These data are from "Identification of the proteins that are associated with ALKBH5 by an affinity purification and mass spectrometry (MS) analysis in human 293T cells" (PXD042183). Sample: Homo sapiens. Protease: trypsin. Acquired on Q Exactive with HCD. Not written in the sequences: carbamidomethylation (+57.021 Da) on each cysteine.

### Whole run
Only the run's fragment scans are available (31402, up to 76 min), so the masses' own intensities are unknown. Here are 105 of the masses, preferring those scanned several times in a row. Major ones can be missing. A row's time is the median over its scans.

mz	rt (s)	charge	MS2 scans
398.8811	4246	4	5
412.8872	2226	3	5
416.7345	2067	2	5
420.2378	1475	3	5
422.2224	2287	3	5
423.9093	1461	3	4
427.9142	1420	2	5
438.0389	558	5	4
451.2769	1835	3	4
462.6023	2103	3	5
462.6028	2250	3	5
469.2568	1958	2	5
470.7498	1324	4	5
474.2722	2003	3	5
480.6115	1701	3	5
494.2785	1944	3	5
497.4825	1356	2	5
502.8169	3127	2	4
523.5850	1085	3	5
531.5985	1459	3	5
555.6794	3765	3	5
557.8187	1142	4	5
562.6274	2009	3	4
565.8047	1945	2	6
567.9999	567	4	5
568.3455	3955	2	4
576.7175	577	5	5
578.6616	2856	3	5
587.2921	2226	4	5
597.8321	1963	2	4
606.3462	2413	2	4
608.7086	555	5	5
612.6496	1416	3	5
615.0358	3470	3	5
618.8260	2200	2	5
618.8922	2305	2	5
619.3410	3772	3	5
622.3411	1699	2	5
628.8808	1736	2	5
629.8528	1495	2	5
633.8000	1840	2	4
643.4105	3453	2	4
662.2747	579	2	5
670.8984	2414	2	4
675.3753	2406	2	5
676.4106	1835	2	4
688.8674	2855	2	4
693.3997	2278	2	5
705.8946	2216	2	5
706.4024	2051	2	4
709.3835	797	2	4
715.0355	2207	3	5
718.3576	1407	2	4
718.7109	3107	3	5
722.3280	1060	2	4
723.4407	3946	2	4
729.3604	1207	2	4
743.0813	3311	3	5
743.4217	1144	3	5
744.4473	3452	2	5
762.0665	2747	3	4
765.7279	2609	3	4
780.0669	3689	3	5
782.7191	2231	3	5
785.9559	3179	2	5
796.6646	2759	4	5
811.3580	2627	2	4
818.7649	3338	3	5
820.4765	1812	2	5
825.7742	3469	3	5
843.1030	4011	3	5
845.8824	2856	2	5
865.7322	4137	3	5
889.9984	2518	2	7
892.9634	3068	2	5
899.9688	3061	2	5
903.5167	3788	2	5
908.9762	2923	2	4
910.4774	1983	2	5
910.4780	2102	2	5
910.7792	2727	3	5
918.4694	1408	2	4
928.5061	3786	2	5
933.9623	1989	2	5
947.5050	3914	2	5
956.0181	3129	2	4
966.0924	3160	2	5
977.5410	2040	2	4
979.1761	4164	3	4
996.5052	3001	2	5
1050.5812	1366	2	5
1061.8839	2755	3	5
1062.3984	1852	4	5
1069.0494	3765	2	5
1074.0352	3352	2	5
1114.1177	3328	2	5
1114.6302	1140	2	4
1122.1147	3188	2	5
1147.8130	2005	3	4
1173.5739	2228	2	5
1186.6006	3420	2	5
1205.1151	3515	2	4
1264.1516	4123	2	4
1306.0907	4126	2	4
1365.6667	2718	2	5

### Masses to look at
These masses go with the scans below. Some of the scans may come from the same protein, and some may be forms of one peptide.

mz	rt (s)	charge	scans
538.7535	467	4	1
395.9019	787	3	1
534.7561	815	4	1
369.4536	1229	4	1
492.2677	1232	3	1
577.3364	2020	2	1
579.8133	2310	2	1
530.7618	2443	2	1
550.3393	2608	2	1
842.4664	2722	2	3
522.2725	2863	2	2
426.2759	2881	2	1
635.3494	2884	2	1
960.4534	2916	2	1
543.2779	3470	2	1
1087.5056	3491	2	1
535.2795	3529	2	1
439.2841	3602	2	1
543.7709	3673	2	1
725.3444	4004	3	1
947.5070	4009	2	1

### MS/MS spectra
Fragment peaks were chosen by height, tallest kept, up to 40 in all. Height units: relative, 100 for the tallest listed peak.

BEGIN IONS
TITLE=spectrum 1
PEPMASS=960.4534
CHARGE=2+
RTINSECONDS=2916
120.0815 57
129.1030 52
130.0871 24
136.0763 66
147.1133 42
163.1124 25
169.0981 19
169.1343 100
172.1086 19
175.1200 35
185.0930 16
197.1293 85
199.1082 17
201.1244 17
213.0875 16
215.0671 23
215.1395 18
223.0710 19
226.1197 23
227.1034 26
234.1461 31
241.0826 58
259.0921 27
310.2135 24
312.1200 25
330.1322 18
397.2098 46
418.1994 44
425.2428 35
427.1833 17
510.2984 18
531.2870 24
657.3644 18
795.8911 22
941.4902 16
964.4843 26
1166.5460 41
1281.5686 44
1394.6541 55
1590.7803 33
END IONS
Ranked matches:
#1 [+42.0106]-DTAPVLDSDGSYFIYSK | leaning, 70%
Peak annotations: 120.08 -> imm. F, 129.10 -> y1-18, 130.09 -> y1-17, 136.08 -> imm. Y, 147.11 -> y1, 169.10 -> int. AP, 169.13 -> int. PV-28, 197.13 -> int. PV, 234.15 -> y2, 241.08 -> b2-18, 259.09 -> b2, 310.21 -> int. PVL, 312.12 -> b3-18, 330.13 -> b3, 397.21 -> y3, 425.24 -> int. PVLD, 427.18 -> b4, 510.30 -> y4, 657.36 -> y5, 795.89 -> y14^2, 964.48 -> y8, 1166.55 -> y10, 1281.57 -> y11, 1394.65 -> y12, 1590.78 -> y14

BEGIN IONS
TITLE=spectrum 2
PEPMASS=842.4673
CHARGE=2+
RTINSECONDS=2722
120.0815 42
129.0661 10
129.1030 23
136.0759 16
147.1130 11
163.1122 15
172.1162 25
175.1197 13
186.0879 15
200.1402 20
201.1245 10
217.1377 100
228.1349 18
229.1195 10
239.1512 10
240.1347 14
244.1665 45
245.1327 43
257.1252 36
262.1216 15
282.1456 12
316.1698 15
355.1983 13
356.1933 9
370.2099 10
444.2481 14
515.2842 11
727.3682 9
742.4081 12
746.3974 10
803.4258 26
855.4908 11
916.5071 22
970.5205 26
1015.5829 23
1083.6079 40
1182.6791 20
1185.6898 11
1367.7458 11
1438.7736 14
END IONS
Ranked matches:
#1 MIAGQVLDINLAAEPK picked at isotope +1 | fairly confident, 90%
Peak annotations: 129.07 -> int. AG, 129.10 -> y1-18, 147.11 -> y1, 186.09 -> int. GQ, 200.14 -> int. QV-28, 201.12 -> int. LD-28, 217.14 -> a2, 228.13 -> int. QV, 229.12 -> int. LD, 244.17 -> y2, 245.13 -> b2, 257.13 -> int. AGQ, 316.17 -> b3, 355.20 -> y3-18, 356.19 -> int. AGQV, 370.21 -> int. IAGQ, 444.25 -> y4, 515.28 -> y5, 742.41 -> y7, 855.49 -> y8, 970.52 -> y9, 1083.61 -> y10, 1182.68 -> y11, 1367.75 -> y13, 1438.77 -> y14

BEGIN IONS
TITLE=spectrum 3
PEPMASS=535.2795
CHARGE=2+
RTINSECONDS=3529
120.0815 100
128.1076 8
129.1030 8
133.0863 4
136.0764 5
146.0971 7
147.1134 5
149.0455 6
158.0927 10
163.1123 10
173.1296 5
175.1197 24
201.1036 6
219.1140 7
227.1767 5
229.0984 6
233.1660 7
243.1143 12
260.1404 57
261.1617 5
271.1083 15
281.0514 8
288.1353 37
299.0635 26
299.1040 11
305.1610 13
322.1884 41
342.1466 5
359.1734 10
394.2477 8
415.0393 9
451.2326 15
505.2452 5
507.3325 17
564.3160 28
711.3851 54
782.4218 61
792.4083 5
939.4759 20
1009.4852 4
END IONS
Ranked matches:
#1 [+26.0157]-NFAFLEFR | leaning, 70%
Peak annotations: 120.08 -> imm. F, 158.09 -> y1-17, 175.12 -> y1, 219.11 -> int. FA, 233.17 -> int. FL-28, 260.14 -> a2, 261.16 -> int. FL, 271.11 -> b2-17, 288.14 -> b2, 305.16 -> y2-17, 322.19 -> y2, 342.15 -> b3-17, 359.17 -> b3, 451.23 -> y3, 564.32 -> y4, 711.39 -> y5, 782.42 -> y6

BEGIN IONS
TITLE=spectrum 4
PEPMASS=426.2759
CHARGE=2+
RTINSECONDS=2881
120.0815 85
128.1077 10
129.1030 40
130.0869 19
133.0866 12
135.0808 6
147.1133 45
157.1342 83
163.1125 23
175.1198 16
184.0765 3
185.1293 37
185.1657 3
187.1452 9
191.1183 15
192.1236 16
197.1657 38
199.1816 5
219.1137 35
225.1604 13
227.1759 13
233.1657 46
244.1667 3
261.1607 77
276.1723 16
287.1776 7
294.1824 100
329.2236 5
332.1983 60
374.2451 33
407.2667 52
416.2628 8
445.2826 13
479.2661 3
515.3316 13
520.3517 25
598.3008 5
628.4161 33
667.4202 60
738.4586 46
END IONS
Ranked matches:
#1 LAFLLFK | confident, 99%
Peak annotations: 120.08 -> imm. F, 129.10 -> y1-18, 130.09 -> y1-17, 147.11 -> y1, 157.13 -> a2, 185.13 -> b2, 191.12 -> int. AF-28, 199.18 -> int. LL-28, 219.11 -> int. AF, 227.18 -> int. LL, 233.17 -> int. FL-28, 261.16 -> int. FL, 276.17 -> y2-18, 294.18 -> y2, 332.20 -> b3, 374.25 -> int. FLL, 407.27 -> y3, 445.28 -> b4, 520.35 -> y4, 667.42 -> y5, 738.46 -> y6

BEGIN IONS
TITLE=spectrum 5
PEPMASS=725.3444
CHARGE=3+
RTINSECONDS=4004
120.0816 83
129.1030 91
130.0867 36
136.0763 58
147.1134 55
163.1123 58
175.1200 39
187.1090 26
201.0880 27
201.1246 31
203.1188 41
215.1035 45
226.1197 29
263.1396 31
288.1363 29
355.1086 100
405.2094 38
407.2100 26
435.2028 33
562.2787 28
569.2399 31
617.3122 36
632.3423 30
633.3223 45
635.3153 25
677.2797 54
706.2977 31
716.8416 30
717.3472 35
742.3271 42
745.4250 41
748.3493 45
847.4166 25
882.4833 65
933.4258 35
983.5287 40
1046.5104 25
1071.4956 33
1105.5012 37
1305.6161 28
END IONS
Ranked matches:
#1 [+42.0106]-TAFDEAIAELDTLSEESYK | doubtful, 35%
Peak annotations: 120.08 -> imm. F, 129.10 -> y1-18, 130.09 -> y1-17, 136.08 -> imm. Y, 147.11 -> y1, 187.11 -> a2, 215.10 -> b2, 677.28 -> b6, 742.33 -> y6, 1071.50 -> y9

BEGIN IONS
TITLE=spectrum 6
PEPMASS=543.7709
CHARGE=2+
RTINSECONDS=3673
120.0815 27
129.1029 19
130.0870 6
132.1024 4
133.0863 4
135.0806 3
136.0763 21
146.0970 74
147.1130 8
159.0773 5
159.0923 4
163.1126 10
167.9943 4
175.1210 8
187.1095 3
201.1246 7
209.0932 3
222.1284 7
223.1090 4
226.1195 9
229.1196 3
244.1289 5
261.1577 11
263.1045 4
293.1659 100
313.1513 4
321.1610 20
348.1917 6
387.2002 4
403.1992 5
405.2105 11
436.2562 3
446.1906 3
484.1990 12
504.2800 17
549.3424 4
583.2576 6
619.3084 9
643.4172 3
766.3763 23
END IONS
Ranked matches:
#1 [+26.0157]-FFFDVGSNK | fairly confident, 85%
Peak annotations: 120.08 -> imm. F, 129.10 -> y1-18, 130.09 -> y1-17, 146.10 -> a1, 147.11 -> y1, 244.13 -> y2-17, 261.16 -> y2, 263.10 -> int. FD, 293.17 -> a2, 321.16 -> b2, 348.19 -> y3, 387.20 -> y4-18, 405.21 -> y4, 504.28 -> y5, 583.26 -> b4, 619.31 -> y6, 766.38 -> y7

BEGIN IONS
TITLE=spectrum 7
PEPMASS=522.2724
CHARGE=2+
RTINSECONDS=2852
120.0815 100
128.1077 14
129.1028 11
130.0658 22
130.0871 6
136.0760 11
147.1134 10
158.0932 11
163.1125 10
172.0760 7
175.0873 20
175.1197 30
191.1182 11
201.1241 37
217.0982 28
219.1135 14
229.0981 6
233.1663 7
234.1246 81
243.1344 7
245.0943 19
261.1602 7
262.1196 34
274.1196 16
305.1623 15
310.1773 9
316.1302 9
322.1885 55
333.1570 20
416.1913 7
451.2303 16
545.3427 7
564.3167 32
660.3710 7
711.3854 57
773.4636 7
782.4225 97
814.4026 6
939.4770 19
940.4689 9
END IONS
Ranked matches:
#1 NFAFLEFR | confident, 99%
Peak annotations: 120.08 -> imm. F, 158.09 -> y1-17, 175.12 -> y1, 191.12 -> int. FA-28, 219.11 -> int. FA, 233.17 -> int. FL-28, 234.12 -> a2, 243.13 -> int. LE, 245.09 -> b2-17, 261.16 -> int. FL, 262.12 -> b2, 305.16 -> a3, 316.13 -> b3-17, 322.19 -> y2, 333.16 -> b3, 451.23 -> y3, 564.32 -> y4, 711.39 -> y5, 782.42 -> y6

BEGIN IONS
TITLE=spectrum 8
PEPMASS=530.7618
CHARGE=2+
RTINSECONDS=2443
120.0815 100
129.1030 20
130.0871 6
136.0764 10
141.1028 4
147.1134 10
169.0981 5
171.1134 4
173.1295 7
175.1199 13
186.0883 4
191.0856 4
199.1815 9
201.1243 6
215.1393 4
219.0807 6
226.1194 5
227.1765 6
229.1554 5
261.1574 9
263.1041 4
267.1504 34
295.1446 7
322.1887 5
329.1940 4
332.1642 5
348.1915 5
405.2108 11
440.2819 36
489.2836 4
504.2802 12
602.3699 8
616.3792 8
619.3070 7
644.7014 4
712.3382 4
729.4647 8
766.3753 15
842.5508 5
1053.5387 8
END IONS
Against scan 6, this peptide measures about 26.02 Da lighter. Shared peaks include that scan's y1, y2, y3, y4, y5, y6 and y7. Moved by the same mass: that scan's b2 to 295.14.
Ranked matches:
#1 FFFDVGSNK | confident, 99%
Peak annotations: 120.08 -> imm. F, 129.10 -> y1-18, 130.09 -> y1-17, 147.11 -> y1, 261.16 -> y2, 263.10 -> int. FD, 267.15 -> a2, 295.14 -> b2, 348.19 -> y3, 405.21 -> y4, 504.28 -> y5, 619.31 -> y6, 766.38 -> y7

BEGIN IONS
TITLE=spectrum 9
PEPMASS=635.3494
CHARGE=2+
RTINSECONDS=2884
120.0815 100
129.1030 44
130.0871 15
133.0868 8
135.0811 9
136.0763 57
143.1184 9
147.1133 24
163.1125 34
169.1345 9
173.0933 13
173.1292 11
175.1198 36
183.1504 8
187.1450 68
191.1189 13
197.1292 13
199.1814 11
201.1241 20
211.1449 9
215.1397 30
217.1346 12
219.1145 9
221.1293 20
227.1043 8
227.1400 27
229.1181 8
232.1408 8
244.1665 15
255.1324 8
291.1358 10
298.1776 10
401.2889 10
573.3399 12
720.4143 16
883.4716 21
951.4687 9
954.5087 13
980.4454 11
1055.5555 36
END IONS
Ranked matches:
#1 TITAYFGDLIR | confident, 99%
Peak annotations: 120.08 -> imm. F, 136.08 -> imm. Y, 173.09 -> int. TA, 175.12 -> y1, 187.15 -> a2, 197.13 -> b2-18, 201.12 -> int. DL-28, 215.14 -> b2, 229.12 -> int. DL, 298.18 -> b3-18, 401.29 -> y3, 573.34 -> y5, 720.41 -> y6, 883.47 -> y7, 954.51 -> y8, 1055.56 -> y9

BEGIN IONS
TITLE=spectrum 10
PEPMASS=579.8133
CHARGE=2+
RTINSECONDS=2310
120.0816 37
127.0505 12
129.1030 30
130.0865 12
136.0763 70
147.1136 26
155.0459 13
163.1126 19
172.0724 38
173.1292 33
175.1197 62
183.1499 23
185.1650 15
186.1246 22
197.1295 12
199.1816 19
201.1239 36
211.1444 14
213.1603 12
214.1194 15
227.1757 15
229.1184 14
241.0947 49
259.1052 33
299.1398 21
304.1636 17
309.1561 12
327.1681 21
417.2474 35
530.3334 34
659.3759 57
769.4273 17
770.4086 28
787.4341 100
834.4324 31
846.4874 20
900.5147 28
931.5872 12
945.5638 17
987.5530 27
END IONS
Ranked matches:
#1 GNSLQEILER | confident, 99%
Peak annotations: 155.05 -> b2-17, 172.07 -> b2, 173.13 -> int. SL-28, 175.12 -> y1, 199.18 -> int. IL-28, 201.12 -> int. SL, 227.18 -> int. IL, 241.09 -> b3-18, 259.11 -> b3, 304.16 -> y2, 417.25 -> y3, 530.33 -> y4, 659.38 -> y5, 769.43 -> y6-18, 770.41 -> y6-17, 787.43 -> y6, 900.51 -> y7, 987.55 -> y8

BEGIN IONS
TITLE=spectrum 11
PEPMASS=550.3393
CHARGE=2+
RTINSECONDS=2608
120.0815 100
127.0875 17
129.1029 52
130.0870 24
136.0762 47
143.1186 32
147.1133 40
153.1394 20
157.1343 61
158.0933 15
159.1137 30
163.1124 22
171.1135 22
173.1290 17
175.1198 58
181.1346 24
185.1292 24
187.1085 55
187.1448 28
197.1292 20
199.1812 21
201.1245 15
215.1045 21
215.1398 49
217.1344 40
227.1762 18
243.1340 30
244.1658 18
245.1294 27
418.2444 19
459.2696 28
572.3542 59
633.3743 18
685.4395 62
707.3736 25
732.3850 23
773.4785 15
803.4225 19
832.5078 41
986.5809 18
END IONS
Ranked matches:
#1 LGPFLLNAVR | confident, 99%
Peak annotations: 120.08 -> imm. F, 143.12 -> a2, 158.09 -> y1-17, 171.11 -> b2, 175.12 -> y1, 459.27 -> y4, 572.35 -> y5, 685.44 -> y6, 832.51 -> y7, 986.58 -> y9

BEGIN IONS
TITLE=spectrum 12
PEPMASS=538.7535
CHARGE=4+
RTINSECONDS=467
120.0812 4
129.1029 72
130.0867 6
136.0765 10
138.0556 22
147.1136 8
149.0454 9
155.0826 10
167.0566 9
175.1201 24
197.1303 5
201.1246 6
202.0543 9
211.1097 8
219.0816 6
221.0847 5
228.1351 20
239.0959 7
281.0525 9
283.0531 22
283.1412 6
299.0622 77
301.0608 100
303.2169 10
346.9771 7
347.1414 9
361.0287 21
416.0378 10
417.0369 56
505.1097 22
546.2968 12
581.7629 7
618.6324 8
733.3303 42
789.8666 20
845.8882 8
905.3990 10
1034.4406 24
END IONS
Ranked matches:
#1 VQAM[+15.9949]QISSEKEEDDNEKR | confident, 99%
Peak annotations: 175.12 -> y1, 211.11 -> b2-17, 228.14 -> b2, 303.22 -> y2, 347.14 -> int. QAM[+15.9949], 546.30 -> y4, 581.76 -> y9^2, 733.33 -> y12^2, 789.87 -> y13^2, 905.40 -> y7, 1034.44 -> y8

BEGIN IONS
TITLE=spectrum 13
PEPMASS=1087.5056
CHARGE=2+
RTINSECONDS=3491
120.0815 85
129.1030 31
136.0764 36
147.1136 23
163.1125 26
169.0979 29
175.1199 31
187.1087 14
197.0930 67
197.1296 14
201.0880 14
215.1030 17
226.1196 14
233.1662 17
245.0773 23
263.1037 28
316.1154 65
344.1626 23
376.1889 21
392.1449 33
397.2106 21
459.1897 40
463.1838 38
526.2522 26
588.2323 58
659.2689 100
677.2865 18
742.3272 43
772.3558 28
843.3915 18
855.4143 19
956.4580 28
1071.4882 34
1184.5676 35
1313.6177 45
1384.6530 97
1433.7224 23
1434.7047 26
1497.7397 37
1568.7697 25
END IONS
Ranked matches: no reliable match

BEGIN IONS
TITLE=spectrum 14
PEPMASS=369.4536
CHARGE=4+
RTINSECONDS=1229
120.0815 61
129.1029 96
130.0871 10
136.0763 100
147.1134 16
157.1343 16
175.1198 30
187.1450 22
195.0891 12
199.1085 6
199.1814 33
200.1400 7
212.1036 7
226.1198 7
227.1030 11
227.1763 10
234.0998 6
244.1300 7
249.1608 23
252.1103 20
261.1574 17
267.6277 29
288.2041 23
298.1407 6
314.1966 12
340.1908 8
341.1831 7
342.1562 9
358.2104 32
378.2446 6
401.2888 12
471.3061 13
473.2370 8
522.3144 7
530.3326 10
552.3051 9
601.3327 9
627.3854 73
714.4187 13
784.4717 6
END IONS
Ranked matches:
#1 GGHFYSAKPEILR | confident, 99%
Peak annotations: 120.08 -> imm. F, 136.08 -> imm. Y, 175.12 -> y1, 195.09 -> int. GH, 199.11 -> int. PE-28, 199.18 -> int. IL-28, 200.14 -> int. AK, 227.10 -> int. PE, 227.18 -> int. IL, 234.10 -> b3-18, 252.11 -> b3, 288.20 -> y2, 314.20 -> y5^2, 340.19 -> int. PEI, 342.16 -> int. GHF, 378.24 -> y6^2, 401.29 -> y3, 473.24 -> b9^2, 530.33 -> y4, 627.39 -> y5

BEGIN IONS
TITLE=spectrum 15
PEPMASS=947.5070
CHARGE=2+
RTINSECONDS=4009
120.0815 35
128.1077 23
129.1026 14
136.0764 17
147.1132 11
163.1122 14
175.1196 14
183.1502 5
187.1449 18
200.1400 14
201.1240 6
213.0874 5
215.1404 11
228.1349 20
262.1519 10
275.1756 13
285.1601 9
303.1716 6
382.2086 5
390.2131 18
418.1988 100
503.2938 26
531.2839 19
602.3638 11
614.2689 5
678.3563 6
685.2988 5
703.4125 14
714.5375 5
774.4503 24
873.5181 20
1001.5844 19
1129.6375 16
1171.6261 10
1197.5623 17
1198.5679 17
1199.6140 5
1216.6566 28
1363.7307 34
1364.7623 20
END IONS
Ranked matches:
#1 [+42.0106]-LFDIFSQQVATVIQSR | fairly confident, 90%
Peak annotations: 120.08 -> imm. F, 128.11 -> a1, 175.12 -> y1, 200.14 -> int. QV-28, 201.12 -> int. TV, 228.13 -> int. QV, 262.15 -> y2, 275.18 -> a2, 285.16 -> b2-18, 303.17 -> b2, 390.21 -> y3, 418.20 -> b3, 503.29 -> y4, 531.28 -> b4, 602.36 -> y5, 678.36 -> b5, 703.41 -> y6, 774.45 -> y7, 873.52 -> y8, 1001.58 -> y9, 1129.64 -> y10, 1363.73 -> y12

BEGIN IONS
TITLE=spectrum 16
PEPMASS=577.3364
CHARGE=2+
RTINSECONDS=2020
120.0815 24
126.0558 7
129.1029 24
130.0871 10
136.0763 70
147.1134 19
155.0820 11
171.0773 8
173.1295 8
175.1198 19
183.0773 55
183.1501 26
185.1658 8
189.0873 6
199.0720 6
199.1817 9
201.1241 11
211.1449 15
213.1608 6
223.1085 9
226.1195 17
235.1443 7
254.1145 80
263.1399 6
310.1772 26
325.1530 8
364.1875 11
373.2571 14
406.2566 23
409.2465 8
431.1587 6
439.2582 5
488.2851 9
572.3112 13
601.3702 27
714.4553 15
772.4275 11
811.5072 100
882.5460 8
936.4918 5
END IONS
Ranked matches:
#1 [+42.0106]-TGAAPIIDVVR | fairly confident, 85%
Peak annotations: 175.12 -> y1, 183.08 -> b2-18, 183.15 -> int. PI-28, 211.14 -> int. PI, 254.11 -> b3-18, 325.15 -> b4-18, 373.26 -> y3, 406.26 -> y7^2, 439.26 -> int. PIID, 488.29 -> y4, 601.37 -> y5, 714.46 -> y6, 811.51 -> y7, 882.55 -> y8

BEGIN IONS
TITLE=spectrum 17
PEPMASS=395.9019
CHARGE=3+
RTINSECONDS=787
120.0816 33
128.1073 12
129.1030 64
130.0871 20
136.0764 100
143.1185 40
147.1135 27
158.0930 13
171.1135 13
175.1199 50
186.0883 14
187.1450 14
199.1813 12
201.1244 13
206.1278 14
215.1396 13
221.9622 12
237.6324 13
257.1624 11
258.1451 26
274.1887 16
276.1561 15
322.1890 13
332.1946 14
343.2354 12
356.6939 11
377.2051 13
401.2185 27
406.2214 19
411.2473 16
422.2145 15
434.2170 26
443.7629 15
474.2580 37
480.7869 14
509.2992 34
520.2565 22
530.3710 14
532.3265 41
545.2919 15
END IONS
Ranked matches:
#1 KITIGQAPTEK | confident, 99%
Peak annotations: 129.10 -> y1-18, 130.09 -> y1-17, 147.11 -> y1, 237.63 -> y4^2, 258.15 -> y2-18, 276.16 -> y2, 343.24 -> b3, 377.21 -> y3, 474.26 -> y4, 545.29 -> y5

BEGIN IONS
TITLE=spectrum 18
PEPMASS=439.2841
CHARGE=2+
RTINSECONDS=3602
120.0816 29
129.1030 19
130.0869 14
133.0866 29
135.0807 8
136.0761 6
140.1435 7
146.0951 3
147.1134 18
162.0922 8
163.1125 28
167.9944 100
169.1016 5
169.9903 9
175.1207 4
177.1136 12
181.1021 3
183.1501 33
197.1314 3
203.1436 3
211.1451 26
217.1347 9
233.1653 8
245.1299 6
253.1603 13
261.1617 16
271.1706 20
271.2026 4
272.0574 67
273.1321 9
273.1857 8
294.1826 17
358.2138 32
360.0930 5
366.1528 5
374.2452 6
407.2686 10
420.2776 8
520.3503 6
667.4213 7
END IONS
Compared with scan 4, the neutral mass is about 26.02 Da heavier. Shared peaks include scan 4's y1, y2, y3, y4 and y5. Moved by the same mass: that scan's b2 to 211.15, b3 to 358.21.
Ranked matches:
#1 [+26.0157]-LAFLLFK | fairly confident, 85%
Peak annotations: 120.08 -> imm. F, 129.10 -> y1-18, 130.09 -> y1-17, 147.11 -> y1, 183.15 -> a2, 211.15 -> b2, 294.18 -> y2, 358.21 -> b3, 374.25 -> int. FLL, 407.27 -> y3, 520.35 -> y4, 667.42 -> y5

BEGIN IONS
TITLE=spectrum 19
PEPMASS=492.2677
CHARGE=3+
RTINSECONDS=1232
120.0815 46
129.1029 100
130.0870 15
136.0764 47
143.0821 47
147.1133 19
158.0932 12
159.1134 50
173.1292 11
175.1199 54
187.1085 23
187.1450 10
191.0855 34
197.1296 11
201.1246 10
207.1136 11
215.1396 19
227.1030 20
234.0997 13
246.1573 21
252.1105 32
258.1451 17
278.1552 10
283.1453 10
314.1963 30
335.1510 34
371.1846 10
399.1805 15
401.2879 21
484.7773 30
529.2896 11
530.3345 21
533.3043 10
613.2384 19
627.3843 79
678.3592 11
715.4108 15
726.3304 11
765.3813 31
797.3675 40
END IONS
Same neutral mass as scan 14, at another charge and at about the same time. Shared peaks include scan 14's b3, y1, y3, y4, y5 and y5^2.
Ranked matches:
#1 GGHFYSAKPEILR | confident, 99%
Peak annotations: 120.08 -> imm. F, 136.08 -> imm. Y, 158.09 -> y1-17, 175.12 -> y1, 191.09 -> b4-18^2, 234.10 -> b3-18, 252.11 -> b3, 314.20 -> y5^2, 371.18 -> a4, 399.18 -> b4, 401.29 -> y3, 530.33 -> y4, 627.38 -> y5

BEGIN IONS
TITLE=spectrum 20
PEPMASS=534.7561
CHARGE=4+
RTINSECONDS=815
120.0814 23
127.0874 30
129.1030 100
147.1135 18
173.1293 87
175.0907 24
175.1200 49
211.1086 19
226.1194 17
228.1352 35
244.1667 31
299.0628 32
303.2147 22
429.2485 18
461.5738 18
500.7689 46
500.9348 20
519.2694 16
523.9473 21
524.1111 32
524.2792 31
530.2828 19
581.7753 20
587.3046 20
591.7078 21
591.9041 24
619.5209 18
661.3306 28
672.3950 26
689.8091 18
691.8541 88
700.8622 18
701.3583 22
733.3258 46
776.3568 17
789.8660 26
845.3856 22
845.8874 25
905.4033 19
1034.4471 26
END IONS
Compared with scan 12, this peptide measures about 15.99 Da lighter. Shared peaks include scan 12's b2, y1, y2, y7, y8, y9^2, y12^2 and y13^2.
Ranked matches:
#1 VQAMQISSEKEEDDNEKR | confident, 99%
Peak annotations: 175.12 -> y1, 211.11 -> b2-17, 228.14 -> b2, 303.21 -> y2, 581.78 -> y9^2, 661.33 -> y5, 689.81 -> y11^2, 733.33 -> y12^2, 776.36 -> y6, 789.87 -> y13^2, 845.39 -> y14-17^2, 845.89 -> y14-17^2 13C, 905.40 -> y7, 1034.45 -> y8

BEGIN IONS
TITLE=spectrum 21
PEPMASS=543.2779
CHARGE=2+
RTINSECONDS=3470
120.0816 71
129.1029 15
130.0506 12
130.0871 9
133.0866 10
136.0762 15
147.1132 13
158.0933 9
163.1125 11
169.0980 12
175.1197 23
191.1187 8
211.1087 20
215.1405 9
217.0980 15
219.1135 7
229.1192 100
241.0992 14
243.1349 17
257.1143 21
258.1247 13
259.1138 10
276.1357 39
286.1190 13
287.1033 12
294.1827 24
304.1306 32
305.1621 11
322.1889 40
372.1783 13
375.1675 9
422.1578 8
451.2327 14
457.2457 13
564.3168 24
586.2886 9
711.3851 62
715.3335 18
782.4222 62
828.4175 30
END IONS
Compared with scan 7, the neutral mass is about 42.01 Da heavier. Recurring here: scan 7's y1, y2, y3, y4, y5 and y6. Moved by the same mass: scan 7's b2 to 304.13, b3 to 375.17.
Ranked matches:
#1 [+42.0106]-NFAFLEFR | leaning, 75%
Peak annotations: 120.08 -> imm. F, 158.09 -> y1-17, 175.12 -> y1, 191.12 -> int. FA-28, 215.14 -> int. LE-28, 219.11 -> int. FA, 243.13 -> int. LE, 276.14 -> a2, 286.12 -> b2-18, 287.10 -> b2-17, 304.13 -> b2, 305.16 -> y2-17, 322.19 -> y2, 375.17 -> b3, 451.23 -> y3, 564.32 -> y4, 711.39 -> y5, 782.42 -> y6

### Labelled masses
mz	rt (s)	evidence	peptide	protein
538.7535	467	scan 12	VQAM[+15.9949]QISSEKEEDDNEKR	CDV3
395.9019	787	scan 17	KITIGQAPTEK	MTHFD1
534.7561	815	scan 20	VQAMQISSEKEEDDNEKR	CDV3
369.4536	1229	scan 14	GGHFYSAKPEILR	MSH6
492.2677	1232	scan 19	GGHFYSAKPEILR	MSH6
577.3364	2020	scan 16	[+42.0106]-TGAAPIIDVVR	RPL27A
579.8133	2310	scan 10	GNSLQEILER	HDLBP
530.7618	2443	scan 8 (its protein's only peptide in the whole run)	FFFDVGSNK	PURA (rests on one peptide)
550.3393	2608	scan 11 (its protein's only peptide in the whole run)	LGPFLLNAVR	TCAF1 (rests on one peptide)
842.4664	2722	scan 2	MIAGQVLDINLAAEPK picked at isotope +1	HNRNPC
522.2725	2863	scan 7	NFAFLEFR	U2AF2
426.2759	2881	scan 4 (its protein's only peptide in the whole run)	LAFLLFK	MRPL38 (rests on one peptide)
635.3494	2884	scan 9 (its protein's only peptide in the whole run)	TITAYFGDLIR	TGS1 (rests on one peptide)
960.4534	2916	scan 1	[+42.0106]-DTAPVLDSDGSYFIYSK (uncertain)	-
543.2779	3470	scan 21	[+42.0106]-NFAFLEFR (uncertain)	U2AF2, if the peptide is right
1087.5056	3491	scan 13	unlabelled	-
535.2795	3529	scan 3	[+26.0157]-NFAFLEFR (uncertain)	U2AF2, if the peptide is right
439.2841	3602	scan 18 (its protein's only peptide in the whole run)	[+26.0157]-LAFLLFK	MRPL38 (rests on one peptide)
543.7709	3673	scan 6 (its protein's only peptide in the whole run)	[+26.0157]-FFFDVGSNK	PURA (rests on one peptide)
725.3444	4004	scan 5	[+42.0106]-TAFDEAIAELDTLSEESYK (only a guess)	YWHAZ, if the peptide is right
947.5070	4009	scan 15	[+42.0106]-LFDIFSQQVATVIQSR	VPS35